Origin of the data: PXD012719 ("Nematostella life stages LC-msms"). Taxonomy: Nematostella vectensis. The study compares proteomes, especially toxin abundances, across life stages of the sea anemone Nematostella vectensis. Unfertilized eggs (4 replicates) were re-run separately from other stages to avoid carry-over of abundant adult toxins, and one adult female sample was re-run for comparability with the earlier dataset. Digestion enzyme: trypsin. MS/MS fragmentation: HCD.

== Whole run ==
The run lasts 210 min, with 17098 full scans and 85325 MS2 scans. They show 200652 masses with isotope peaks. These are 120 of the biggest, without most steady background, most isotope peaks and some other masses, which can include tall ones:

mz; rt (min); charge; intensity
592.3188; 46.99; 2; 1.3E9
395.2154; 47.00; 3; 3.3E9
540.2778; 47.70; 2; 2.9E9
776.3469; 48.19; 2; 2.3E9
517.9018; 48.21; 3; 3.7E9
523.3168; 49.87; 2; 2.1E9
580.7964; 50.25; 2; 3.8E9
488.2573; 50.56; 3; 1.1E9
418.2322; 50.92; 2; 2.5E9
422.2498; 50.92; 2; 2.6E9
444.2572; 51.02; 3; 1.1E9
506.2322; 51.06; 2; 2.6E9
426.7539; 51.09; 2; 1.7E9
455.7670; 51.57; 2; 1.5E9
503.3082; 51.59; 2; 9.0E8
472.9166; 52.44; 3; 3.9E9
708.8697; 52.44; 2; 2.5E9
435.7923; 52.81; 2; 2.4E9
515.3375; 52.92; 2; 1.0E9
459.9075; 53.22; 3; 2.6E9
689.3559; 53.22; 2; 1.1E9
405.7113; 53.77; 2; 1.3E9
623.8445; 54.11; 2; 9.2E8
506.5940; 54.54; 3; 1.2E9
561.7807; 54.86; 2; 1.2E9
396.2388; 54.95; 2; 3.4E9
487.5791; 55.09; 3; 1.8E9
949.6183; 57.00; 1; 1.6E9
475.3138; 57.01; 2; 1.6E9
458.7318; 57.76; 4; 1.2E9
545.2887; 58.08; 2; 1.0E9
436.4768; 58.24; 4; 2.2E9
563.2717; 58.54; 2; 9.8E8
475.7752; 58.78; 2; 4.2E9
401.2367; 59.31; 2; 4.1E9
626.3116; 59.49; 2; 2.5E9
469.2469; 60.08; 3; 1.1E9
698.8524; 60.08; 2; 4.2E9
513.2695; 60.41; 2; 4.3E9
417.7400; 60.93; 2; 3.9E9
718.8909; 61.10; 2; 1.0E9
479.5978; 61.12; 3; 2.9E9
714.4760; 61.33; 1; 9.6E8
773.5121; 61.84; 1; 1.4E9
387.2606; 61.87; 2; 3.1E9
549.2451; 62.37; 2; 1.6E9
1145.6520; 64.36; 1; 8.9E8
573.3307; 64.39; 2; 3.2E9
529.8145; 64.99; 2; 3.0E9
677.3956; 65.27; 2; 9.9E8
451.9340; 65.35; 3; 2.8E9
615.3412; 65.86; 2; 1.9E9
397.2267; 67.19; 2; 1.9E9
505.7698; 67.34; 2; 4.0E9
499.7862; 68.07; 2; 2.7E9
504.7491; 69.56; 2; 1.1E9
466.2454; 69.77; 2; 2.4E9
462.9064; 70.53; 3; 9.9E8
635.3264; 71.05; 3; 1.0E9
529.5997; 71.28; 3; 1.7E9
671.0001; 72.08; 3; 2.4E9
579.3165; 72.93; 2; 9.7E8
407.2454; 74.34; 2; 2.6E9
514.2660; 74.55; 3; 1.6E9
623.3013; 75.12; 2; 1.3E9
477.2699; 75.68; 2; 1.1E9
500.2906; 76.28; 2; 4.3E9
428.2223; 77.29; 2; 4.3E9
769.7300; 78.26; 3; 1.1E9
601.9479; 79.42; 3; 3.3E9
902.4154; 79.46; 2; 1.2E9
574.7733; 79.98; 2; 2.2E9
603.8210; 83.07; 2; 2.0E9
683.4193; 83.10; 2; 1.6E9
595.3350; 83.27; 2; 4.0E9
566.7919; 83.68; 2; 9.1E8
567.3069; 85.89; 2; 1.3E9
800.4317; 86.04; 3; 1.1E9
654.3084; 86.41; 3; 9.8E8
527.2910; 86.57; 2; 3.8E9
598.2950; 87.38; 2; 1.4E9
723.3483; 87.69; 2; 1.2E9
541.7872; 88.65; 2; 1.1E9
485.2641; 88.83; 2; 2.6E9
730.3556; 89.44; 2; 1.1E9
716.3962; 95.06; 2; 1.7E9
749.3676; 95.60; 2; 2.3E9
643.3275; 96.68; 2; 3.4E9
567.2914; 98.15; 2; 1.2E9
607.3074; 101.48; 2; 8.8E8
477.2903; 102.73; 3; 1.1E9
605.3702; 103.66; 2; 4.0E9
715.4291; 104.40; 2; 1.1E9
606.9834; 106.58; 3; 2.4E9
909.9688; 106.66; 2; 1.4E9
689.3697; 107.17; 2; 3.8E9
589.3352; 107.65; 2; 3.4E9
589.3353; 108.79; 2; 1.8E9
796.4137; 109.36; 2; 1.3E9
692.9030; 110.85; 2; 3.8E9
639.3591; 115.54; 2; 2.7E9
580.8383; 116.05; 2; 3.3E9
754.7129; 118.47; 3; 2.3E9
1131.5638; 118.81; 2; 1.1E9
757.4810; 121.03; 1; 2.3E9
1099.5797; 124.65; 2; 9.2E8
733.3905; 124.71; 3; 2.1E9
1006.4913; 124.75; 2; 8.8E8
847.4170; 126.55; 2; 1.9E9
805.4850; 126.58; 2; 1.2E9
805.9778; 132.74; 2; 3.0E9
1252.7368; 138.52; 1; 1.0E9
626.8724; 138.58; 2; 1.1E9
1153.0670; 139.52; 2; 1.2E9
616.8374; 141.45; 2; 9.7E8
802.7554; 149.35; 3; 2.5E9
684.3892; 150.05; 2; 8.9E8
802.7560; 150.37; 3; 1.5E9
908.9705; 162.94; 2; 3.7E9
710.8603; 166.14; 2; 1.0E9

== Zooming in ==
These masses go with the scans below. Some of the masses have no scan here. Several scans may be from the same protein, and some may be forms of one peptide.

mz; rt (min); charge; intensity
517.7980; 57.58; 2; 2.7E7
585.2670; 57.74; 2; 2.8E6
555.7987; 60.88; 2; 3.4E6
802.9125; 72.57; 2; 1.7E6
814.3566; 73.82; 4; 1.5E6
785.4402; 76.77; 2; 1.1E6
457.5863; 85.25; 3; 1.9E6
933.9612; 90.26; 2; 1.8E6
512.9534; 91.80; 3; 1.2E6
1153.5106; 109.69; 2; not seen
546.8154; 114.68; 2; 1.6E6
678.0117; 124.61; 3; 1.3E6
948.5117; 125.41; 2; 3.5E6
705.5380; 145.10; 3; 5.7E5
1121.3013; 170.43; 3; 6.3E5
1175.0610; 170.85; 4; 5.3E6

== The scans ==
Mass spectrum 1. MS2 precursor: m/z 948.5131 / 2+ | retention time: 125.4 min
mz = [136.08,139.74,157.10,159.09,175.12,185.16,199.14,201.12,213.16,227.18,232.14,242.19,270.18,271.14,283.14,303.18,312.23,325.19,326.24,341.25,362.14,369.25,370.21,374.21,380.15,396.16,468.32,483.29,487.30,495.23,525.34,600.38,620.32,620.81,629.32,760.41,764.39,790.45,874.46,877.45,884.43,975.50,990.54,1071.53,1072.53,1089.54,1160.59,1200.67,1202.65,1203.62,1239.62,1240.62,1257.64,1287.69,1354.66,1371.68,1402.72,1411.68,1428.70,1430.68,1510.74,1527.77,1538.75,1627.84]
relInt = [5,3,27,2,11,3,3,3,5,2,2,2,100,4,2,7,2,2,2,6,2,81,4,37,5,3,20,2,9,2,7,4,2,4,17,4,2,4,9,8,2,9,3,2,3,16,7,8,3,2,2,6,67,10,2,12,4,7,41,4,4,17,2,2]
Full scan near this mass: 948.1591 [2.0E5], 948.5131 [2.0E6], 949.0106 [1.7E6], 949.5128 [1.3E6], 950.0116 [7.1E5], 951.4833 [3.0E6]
Peptide matches:
1. ALLAVTSTGC(+57.02)GHRNVAIR (about even)
From: CLASP N-terminal domain-containing protein (NEMVEDRAFT_v1g3739, A7T7I0), if the peptide is right
Annotation: 175.12 (y1); 1240.62 (y11); 620.81 (y11^2); 1428.70 (y13); 1527.77 (y14); 764.39 (y14^2); 369.25 (b4); 468.32 (b5); 1411.68 (y13-NH3); 1510.74 (y14-NH3); 760.41 (b15-H2O^2); 341.25 (a4)

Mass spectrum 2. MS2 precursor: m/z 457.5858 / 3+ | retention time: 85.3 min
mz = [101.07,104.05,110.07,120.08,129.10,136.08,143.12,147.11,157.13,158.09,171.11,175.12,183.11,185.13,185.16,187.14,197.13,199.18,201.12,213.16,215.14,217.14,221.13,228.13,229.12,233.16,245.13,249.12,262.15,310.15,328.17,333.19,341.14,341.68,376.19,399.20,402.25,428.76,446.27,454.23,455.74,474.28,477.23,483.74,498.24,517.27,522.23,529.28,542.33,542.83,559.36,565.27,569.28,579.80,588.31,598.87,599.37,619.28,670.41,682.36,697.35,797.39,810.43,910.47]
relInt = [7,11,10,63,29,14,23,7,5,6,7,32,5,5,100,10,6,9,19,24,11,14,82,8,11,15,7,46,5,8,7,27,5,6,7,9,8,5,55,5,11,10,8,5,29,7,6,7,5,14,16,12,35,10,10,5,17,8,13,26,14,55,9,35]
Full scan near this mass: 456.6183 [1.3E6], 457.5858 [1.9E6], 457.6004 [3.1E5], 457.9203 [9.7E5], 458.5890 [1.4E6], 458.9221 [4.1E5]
Peptide matches:
1. VITFIDLAGHER (almost certain)
From: GTP-binding protein 1 (NEMVEDRAFT_v1g188687, A7SDY7)
Annotation: 175.12 (y1); 498.24 (y4); 569.28 (y5); 682.36 (y6); 341.68 (y6^2); 797.39 (y7); 399.20 (y7^2); 910.47 (y8); 455.74 (y8^2); 529.28 (y9^2); 579.80 (y10^2); 213.16 (b2); 158.09 (y1-NH3); 185.16 (a2); 157.13 (LA-CO internal); 185.13 (LA internal); 187.14 (IT-CO internal); 197.13 (IT-H2O internal); 201.12 (ID-CO internal); 215.14 (IT internal); 221.13 (TF-CO internal); 229.12 (ID internal); 249.12 (TF internal); 376.19 (FID internal); 477.23 (TFID internal); 110.07 (imm. H); 120.08 (imm. F)

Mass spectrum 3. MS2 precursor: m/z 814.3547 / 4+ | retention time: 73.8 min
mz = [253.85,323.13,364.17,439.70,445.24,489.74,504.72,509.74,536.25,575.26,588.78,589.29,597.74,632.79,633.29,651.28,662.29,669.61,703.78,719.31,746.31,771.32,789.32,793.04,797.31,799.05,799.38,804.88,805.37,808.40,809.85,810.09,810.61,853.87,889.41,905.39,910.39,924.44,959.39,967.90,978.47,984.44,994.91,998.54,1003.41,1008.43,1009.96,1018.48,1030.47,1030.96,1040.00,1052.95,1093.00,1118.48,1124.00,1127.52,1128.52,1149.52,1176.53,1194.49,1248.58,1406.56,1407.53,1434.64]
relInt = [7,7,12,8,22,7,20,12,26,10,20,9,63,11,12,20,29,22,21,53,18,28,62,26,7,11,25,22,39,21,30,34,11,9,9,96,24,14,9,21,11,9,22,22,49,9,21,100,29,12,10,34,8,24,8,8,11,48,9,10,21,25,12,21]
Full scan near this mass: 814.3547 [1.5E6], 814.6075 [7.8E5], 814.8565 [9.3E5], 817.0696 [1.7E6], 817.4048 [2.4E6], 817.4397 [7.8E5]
Peptide matches: no reliable match

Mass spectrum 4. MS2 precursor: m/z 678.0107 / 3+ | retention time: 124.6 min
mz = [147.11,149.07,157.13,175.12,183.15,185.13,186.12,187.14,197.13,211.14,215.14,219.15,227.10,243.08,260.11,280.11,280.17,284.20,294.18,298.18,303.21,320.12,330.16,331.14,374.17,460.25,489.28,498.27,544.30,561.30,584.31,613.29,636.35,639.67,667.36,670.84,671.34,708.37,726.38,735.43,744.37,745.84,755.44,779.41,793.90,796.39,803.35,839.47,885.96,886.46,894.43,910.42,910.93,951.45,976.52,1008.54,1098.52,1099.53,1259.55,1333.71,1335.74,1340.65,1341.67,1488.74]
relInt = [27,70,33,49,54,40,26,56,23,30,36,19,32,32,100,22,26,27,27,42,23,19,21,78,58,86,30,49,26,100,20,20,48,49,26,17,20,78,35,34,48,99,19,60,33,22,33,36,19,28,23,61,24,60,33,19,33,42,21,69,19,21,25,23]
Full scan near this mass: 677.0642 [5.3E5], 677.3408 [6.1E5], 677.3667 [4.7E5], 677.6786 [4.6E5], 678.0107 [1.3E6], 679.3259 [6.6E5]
Peptide matches:
1. MQAIVFSNYHLIDGFFK as its M+2 isotope (almost certain)
From: Golgi apparatus protein 1 (NEMVEDRAFT_v1g81294, A7RHA9)
Annotation: 147.11 (y1); 294.18 (y2); 498.27 (y4); 613.29 (y5); 726.38 (y6); 839.47 (y7); 976.52 (y8); 1340.65 (y11); 670.84 (y11^2); 744.37 (y12^2); 793.90 (y13^2); 885.96 (y15^2); 260.11 (b2); 331.14 (b3); 708.37 (y6-H2O); 561.30 (y9-H2O^2); 243.08 (b2-NH3); 671.34 (precursor-H2O^3); 284.20 (AIV internal); 320.12 (DGF internal); 886.46 (y15^2 iso1); 1341.67 (y11 iso1)

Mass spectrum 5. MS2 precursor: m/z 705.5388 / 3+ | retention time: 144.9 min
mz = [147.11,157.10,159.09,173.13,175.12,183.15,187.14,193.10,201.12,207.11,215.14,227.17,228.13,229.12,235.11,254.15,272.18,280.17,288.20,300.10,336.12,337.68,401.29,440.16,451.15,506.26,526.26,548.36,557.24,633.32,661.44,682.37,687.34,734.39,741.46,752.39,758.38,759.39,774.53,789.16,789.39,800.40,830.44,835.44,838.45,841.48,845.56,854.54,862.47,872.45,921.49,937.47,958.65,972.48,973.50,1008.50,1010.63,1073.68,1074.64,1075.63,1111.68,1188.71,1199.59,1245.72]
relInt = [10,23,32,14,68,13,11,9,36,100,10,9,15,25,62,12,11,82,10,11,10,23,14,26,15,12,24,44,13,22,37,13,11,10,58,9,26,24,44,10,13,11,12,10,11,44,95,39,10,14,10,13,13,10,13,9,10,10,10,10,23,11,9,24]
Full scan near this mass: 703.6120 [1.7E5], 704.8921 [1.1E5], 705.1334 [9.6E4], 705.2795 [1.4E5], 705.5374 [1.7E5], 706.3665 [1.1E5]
Peptide matches: not identified

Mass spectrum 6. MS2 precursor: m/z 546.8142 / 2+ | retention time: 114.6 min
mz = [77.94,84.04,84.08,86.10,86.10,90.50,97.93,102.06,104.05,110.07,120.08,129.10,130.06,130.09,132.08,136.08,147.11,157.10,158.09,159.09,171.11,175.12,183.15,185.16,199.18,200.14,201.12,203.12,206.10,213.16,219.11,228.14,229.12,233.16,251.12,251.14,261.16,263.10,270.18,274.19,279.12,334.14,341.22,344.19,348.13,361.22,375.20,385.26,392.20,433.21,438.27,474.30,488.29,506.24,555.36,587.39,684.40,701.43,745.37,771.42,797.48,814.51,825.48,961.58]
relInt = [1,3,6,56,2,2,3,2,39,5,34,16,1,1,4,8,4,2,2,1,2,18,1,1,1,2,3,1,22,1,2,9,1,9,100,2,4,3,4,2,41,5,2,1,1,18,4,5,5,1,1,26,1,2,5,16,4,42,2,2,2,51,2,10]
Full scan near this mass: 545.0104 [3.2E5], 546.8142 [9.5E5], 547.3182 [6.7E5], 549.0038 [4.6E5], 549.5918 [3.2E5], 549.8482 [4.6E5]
Peptide matches:
1. MFLNLLSVR (almost certain)
From: GTP-binding protein 1 (NEMVEDRAFT_v1g188687, A7SDY7)
Annotation: 175.12 (y1); 274.19 (y2); 361.22 (y3); 474.30 (y4); 587.39 (y5); 701.43 (y6); 814.51 (y7); 961.58 (y8); 279.12 (b2); 392.20 (b3); 506.24 (b4); 158.09 (y1-NH3); 344.19 (y3-NH3); 684.40 (y6-NH3); 797.48 (y7-NH3); 251.12 (a2); 200.14 (LN-CO internal); 201.12 (LS internal); 228.14 (LN internal); 233.16 (FL-CO internal); 261.16 (FL internal); 341.22 (LNL internal); 375.20 (FLN internal); 488.29 (FLNL internal); 86.10 (imm. L/I); 104.05 (imm. M); 120.08 (imm. F)

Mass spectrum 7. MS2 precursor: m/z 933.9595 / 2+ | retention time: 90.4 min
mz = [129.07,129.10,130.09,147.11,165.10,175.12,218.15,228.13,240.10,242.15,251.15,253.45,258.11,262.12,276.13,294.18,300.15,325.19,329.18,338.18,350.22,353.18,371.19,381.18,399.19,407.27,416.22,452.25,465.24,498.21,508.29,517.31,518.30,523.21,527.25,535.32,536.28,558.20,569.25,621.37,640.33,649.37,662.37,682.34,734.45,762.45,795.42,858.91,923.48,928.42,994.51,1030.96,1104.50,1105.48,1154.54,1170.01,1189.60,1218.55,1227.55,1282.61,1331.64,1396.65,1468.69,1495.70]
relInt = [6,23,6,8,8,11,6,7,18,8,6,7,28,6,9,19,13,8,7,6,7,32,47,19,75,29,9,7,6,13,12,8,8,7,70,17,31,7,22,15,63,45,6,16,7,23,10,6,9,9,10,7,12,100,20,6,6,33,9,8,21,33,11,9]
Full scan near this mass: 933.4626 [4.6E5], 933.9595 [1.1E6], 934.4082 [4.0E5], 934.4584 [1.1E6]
Peptide matches:
1. ALDVHLIPEVQEGC(+57.02)MR (highly likely)
From: Golgi apparatus protein 1 (NEMVEDRAFT_v1g81294, A7RHA9)
Annotation: 175.12 (y1); 523.21 (y4); 1105.48 (y9); 1218.55 (y10); 1331.64 (y11); 1468.69 (y12); 300.15 (b3); 536.28 (b5); 649.37 (b6); 762.45 (b7); 508.29 (a5); 734.45 (a7); 350.22 (VHL internal); 465.24 (LDVH internal)
Apparently also in the isolation window: EQLVNQC(+57.02)AQILAC(+57.02)YR, charge 2, m/z 933.45; its peaks: 258.11 (b2); 338.18 (y2); 371.19 (b3); 498.21 (y3); 569.25 (y4); 682.34 (y5); 795.42 (y6); 923.48 (y7); 994.51 (y8); 1154.54 (y9); 1396.65 (y11); 1495.70 (y12)

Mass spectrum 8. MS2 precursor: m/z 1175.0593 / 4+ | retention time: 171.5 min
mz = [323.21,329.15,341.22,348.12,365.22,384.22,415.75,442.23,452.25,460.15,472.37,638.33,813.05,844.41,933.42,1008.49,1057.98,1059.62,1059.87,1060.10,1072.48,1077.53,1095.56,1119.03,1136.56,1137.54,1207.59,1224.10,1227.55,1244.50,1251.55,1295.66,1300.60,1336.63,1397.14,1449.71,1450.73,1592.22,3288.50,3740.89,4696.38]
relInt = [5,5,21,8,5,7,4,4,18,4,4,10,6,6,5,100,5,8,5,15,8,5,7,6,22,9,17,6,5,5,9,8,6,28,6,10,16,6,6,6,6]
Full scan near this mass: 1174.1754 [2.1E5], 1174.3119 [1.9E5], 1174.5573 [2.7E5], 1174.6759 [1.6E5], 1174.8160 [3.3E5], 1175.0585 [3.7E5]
Peptide matches: no reliable match

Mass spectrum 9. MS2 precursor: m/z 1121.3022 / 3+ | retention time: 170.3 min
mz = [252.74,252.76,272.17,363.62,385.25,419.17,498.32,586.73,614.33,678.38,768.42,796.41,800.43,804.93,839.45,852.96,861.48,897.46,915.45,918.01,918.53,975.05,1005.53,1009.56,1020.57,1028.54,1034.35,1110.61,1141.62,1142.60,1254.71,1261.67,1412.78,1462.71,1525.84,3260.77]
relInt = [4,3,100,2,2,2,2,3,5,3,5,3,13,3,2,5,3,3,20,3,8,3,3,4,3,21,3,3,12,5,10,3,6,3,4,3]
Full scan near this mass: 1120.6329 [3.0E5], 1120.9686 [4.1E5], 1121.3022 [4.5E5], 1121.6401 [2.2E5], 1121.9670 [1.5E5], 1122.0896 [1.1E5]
Peptide matches:
1. ILSNKPDLLDNQVTGLLLSAILLDSVNLDPR as its M+2 isotope (highly likely)
From: Uncharacterized protein (NEMVEDRAFT_v1g113641, A7SCR9)
Annotation: 272.17 (y2); 614.33 (y5); 800.43 (y7); 915.45 (y8); 1028.54 (y9); 1141.62 (y10); 1254.71 (y11); 1412.78 (y13); 1525.84 (y14); 768.42 (b7); 804.93 (b15^2); 861.48 (b16^2); 918.01 (b17^2); 897.46 (y8-H2O); 796.41 (b15-NH3^2); 852.96 (b16-NH3^2); 1009.56 (b19-NH3^2); 385.25 (TGLL internal)

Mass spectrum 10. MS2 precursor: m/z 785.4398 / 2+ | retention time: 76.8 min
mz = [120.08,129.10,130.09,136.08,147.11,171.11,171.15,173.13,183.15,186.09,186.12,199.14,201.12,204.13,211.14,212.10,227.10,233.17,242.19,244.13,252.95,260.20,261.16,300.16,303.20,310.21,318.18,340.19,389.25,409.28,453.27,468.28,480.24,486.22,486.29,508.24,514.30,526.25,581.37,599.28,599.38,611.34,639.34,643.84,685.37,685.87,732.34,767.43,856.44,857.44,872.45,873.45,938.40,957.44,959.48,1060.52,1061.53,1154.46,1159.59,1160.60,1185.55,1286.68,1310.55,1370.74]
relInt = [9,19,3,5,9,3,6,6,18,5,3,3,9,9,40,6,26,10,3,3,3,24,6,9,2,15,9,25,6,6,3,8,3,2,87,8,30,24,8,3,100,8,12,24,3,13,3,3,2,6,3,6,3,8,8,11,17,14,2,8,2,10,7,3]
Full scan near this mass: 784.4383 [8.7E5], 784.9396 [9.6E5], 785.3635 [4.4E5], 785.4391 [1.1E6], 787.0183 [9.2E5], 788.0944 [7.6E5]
Peptide matches:
1. VVPLVTSGSVDPNVGK as its M+2 isotope (highly likely)
From: Corrinoid adenosyltransferase MMAB (NEMVEDRAFT_v1g86221, A7RLY1)
Annotation: 147.11 (y1); 204.13 (y2); 303.20 (y3); 514.30 (y5); 872.45 (y9); 959.48 (y10); 480.24 (y10^2); 1060.52 (y11); 1159.59 (y12); 685.37 (y14^2); 199.14 (b2); 409.28 (b4); 129.10 (y1-H2O); 130.09 (y1-NH3); 186.12 (y2-H2O); 171.15 (a2); 685.87 (y14^2 iso1); 873.45 (y9 iso1); 1061.53 (y11 iso1); 1160.60 (y12 iso1)

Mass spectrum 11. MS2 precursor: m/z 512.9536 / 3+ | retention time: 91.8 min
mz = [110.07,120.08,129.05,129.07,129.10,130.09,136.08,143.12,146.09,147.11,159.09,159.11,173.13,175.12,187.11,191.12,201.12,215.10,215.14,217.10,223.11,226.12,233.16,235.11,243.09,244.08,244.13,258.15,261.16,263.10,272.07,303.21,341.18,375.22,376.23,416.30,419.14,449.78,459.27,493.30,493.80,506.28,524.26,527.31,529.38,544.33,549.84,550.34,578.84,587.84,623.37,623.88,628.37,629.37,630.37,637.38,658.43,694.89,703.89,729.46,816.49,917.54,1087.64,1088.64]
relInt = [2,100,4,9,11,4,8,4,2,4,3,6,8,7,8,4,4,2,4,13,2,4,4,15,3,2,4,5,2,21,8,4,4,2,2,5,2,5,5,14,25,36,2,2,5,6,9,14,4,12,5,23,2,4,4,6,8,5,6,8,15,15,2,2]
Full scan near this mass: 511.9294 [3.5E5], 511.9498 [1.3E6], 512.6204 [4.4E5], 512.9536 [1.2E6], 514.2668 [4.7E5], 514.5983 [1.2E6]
Peptide matches:
1. FDVSGLTSAEILRK as its M+1 isotope (almost certain)
From: Uncharacterized protein (NEMVEDRAFT_v1g113641, A7SCR9)
Annotation: 147.11 (y1); 303.21 (y2); 416.30 (y3); 529.38 (y4); 658.43 (y5); 729.46 (y6); 816.49 (y7); 917.54 (y8); 459.27 (y8^2); 1087.64 (y10); 544.33 (y10^2); 587.84 (y11^2); 637.38 (y12^2); 694.89 (y13^2); 263.10 (b2); 129.10 (y1-H2O); 130.09 (y1-NH3); 578.84 (y11-H2O^2); 628.37 (y12-H2O^2); 235.11 (a2); 159.11 (VS-CO internal); 187.11 (VS internal); 215.10 (DV internal); 215.14 (LT internal); 226.12 (VSG-H2O internal); 244.13 (VSG internal); 258.15 (SGL internal); 120.08 (imm. F); 1088.64 (y10 iso1)

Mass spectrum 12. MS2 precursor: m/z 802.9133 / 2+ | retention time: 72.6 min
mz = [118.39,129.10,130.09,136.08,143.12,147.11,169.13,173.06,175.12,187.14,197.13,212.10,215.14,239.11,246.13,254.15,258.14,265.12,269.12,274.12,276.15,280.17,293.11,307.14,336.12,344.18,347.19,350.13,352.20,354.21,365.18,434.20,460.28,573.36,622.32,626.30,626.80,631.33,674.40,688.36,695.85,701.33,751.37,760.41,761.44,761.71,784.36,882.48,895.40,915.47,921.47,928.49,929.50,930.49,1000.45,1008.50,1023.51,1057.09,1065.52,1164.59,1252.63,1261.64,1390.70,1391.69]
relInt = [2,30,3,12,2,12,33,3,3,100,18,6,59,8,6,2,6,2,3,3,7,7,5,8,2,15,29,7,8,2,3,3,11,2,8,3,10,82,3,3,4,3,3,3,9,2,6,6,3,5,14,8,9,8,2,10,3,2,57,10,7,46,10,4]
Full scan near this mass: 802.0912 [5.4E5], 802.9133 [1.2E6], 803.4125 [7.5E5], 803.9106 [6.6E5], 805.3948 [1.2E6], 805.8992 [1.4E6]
Peptide matches:
1. TIEPVGSC(+57.02)STLIAEK (almost certain)
From: Uncharacterized protein (NEMVEDRAFT_v1g113641, A7SCR9)
Annotation: 147.11 (y1); 276.15 (y2); 347.19 (y3); 460.28 (y4); 573.36 (y5); 674.40 (y6); 761.44 (y7); 921.47 (y8); 1008.50 (y9); 1065.52 (y10); 1164.59 (y11); 1261.64 (y12); 631.33 (y12^2); 695.85 (y13^2); 215.14 (b2); 344.18 (b3); 129.10 (y1-H2O); 130.09 (y1-NH3); 258.14 (y2-H2O); 622.32 (y12-H2O^2); 197.13 (b2-H2O); 187.14 (a2); 254.15 (PVG internal)

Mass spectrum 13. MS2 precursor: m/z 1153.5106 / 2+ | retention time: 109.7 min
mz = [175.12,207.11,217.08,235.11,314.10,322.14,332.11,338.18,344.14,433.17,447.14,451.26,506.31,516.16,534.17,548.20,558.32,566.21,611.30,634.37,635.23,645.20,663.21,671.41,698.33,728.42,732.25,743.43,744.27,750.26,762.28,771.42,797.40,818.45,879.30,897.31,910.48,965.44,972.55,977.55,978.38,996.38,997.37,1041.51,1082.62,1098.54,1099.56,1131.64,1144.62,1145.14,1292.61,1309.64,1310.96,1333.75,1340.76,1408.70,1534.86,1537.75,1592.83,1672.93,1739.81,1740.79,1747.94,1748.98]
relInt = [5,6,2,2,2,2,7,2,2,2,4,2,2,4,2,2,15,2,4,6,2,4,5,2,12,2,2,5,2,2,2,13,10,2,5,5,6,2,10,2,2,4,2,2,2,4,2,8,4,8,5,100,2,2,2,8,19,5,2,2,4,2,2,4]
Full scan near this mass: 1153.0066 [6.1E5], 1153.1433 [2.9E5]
Peptide matches:
1. SFSEDSDEVPNGMIVSC(+57.02)LYR as its M+1 isotope (almost certain)
From: Golgi apparatus protein 1 (NEMVEDRAFT_v1g81294, A7RHA9)
Annotation: 175.12 (y1); 338.18 (y2); 451.26 (y3); 611.30 (y4); 698.33 (y5); 797.40 (y6); 910.48 (y7); 1041.51 (y8); 1098.54 (y9); 1309.64 (y11); 1408.70 (y12); 1537.75 (y13); 1739.81 (y15); 235.11 (b2); 322.14 (b3); 566.21 (b5); 897.31 (b8); 996.38 (b9); 1292.61 (y11-NH3); 433.17 (b4-H2O); 548.20 (b5-H2O); 635.23 (b6-H2O); 750.26 (b7-H2O); 879.30 (b8-H2O); 978.38 (b9-H2O); 207.11 (a2); 217.08 (SE internal); 314.10 (SED-H2O internal); 332.11 (SED internal); 344.14 (DEV internal); 447.14 (EDSD internal)

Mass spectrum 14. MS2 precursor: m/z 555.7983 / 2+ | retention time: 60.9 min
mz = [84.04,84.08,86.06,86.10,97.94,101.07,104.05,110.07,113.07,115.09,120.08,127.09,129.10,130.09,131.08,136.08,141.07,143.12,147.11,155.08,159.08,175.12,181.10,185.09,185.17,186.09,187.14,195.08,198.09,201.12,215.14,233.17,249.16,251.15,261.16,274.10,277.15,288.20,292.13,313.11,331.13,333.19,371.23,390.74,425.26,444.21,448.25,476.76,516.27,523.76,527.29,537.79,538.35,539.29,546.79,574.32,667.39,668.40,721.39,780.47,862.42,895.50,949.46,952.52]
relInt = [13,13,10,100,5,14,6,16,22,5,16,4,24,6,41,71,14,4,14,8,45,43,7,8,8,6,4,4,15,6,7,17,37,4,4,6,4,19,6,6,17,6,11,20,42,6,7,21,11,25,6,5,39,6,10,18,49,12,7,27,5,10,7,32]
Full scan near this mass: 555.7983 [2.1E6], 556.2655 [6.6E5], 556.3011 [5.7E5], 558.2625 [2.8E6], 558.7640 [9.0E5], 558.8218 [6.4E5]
Peptide matches:
1. SQDLELLHR (more likely than not)
Annotation: 175.12 (y1); 425.26 (y3); 538.35 (y4); 667.39 (y5); 780.47 (y6); 390.74 (y6^2); 895.50 (y7); 448.25 (y7^2); 331.13 (b3); 444.21 (b4); 261.16 (y4-NH3^2); 198.09 (b2-H2O); 313.11 (b3-H2O); 546.79 (precursor-H2O^2); 84.04 (imm. E-H2O); 86.10 (imm. L/I); 101.07 (imm. Q); 110.07 (imm. H)

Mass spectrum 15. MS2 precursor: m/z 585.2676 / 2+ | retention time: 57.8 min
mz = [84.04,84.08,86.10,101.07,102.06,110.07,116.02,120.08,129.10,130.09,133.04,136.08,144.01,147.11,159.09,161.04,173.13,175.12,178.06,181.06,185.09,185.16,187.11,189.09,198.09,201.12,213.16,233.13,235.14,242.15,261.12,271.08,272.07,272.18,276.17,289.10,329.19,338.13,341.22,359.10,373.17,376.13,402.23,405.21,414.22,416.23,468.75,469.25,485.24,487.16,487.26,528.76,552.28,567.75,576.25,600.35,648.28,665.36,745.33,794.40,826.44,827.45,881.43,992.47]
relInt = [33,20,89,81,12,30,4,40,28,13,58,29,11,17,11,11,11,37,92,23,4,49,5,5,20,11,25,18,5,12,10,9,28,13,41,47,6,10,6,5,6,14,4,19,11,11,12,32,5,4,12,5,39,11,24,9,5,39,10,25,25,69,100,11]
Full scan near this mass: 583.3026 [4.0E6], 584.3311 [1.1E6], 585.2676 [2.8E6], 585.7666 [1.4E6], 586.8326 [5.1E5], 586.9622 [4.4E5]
Peptide matches:
1. C(+57.02)QSELFETR (almost certain)
From: Golgi apparatus protein 1 (NEMVEDRAFT_v1g81294, A7RHA9)
Annotation: 175.12 (y1); 276.17 (y2); 405.21 (y3); 552.28 (y4); 665.36 (y5); 794.40 (y6); 881.43 (y7); 289.10 (b2); 376.13 (b3); 992.47 (y8-NH3); 271.08 (b2-H2O); 272.07 (b2-NH3); 359.10 (b3-NH3); 487.16 (b4-H2O); 133.04 (a1); 576.25 (precursor-H2O^2); 84.04 (imm. E-H2O); 86.10 (imm. L/I); 101.07 (imm. Q); 102.06 (imm. E); 120.08 (imm. F)
Apparently also in the isolation window: VIQPELASPGR, charge 2, m/z 583.83; its peaks: 213.16 (b2); 329.19 (y3); 341.22 (b3); 416.23 (y4); 487.26 (y5); 600.35 (y6); 826.44 (y8)

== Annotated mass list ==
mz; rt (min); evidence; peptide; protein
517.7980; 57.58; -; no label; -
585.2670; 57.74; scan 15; C(+57.02)QSELFETR; Golgi apparatus protein 1 (A7RHA9)
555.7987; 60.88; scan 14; SQDLELLHR (uncertain); -
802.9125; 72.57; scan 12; TIEPVGSC(+57.02)STLIAEK; Uncharacterized protein (A7SCR9)
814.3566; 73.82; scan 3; no label; -
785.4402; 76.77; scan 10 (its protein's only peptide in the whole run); VVPLVTSGSVDPNVGK as its M+2 isotope; Corrinoid adenosyltransferase MMAB (A7RLY1) (rests on one peptide)
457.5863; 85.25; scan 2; VITFIDLAGHER; GTP-binding protein 1 (A7SDY7)
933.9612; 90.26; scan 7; ALDVHLIPEVQEGC(+57.02)MR; Golgi apparatus protein 1 (A7RHA9)
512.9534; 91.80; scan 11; FDVSGLTSAEILRK as its M+1 isotope; Uncharacterized protein (A7SCR9)
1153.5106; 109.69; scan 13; SFSEDSDEVPNGMIVSC(+57.02)LYR as its M+1 isotope; Golgi apparatus protein 1 (A7RHA9)
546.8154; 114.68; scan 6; MFLNLLSVR; GTP-binding protein 1 (A7SDY7)
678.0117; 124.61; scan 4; MQAIVFSNYHLIDGFFK as its M+2 isotope; Golgi apparatus protein 1 (A7RHA9)
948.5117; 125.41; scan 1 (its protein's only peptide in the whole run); ALLAVTSTGC(+57.02)GHRNVAIR (uncertain); CLASP N-terminal domain-containing protein (A7T7I0), if the peptide is right (rests on one peptide)
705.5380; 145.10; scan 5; no label; -
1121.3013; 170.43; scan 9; ILSNKPDLLDNQVTGLLLSAILLDSVNLDPR as its M+2 isotope; Uncharacterized protein (A7SCR9)
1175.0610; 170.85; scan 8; no label; -

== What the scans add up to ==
- Scans 2 and 6: 2 peptides of GTP-binding protein 1 (NEMVEDRAFT_v1g188687, A7SDY7). These scans cover residues 238-249 and 369-377 of its 604 residues.
- Scans 4, 7, 13 and 15: 4 peptides of Golgi apparatus protein 1 (NEMVEDRAFT_v1g81294, A7RHA9). These scans cover residues 115-131, 311-319, 474-493 and 519-534 of its 1065 residues.
- Scans 9, 11 and 12: 3 peptides of Uncharacterized protein (NEMVEDRAFT_v1g113641, A7SCR9). These scans cover residues 123-168 and 203-216 of its 241 residues.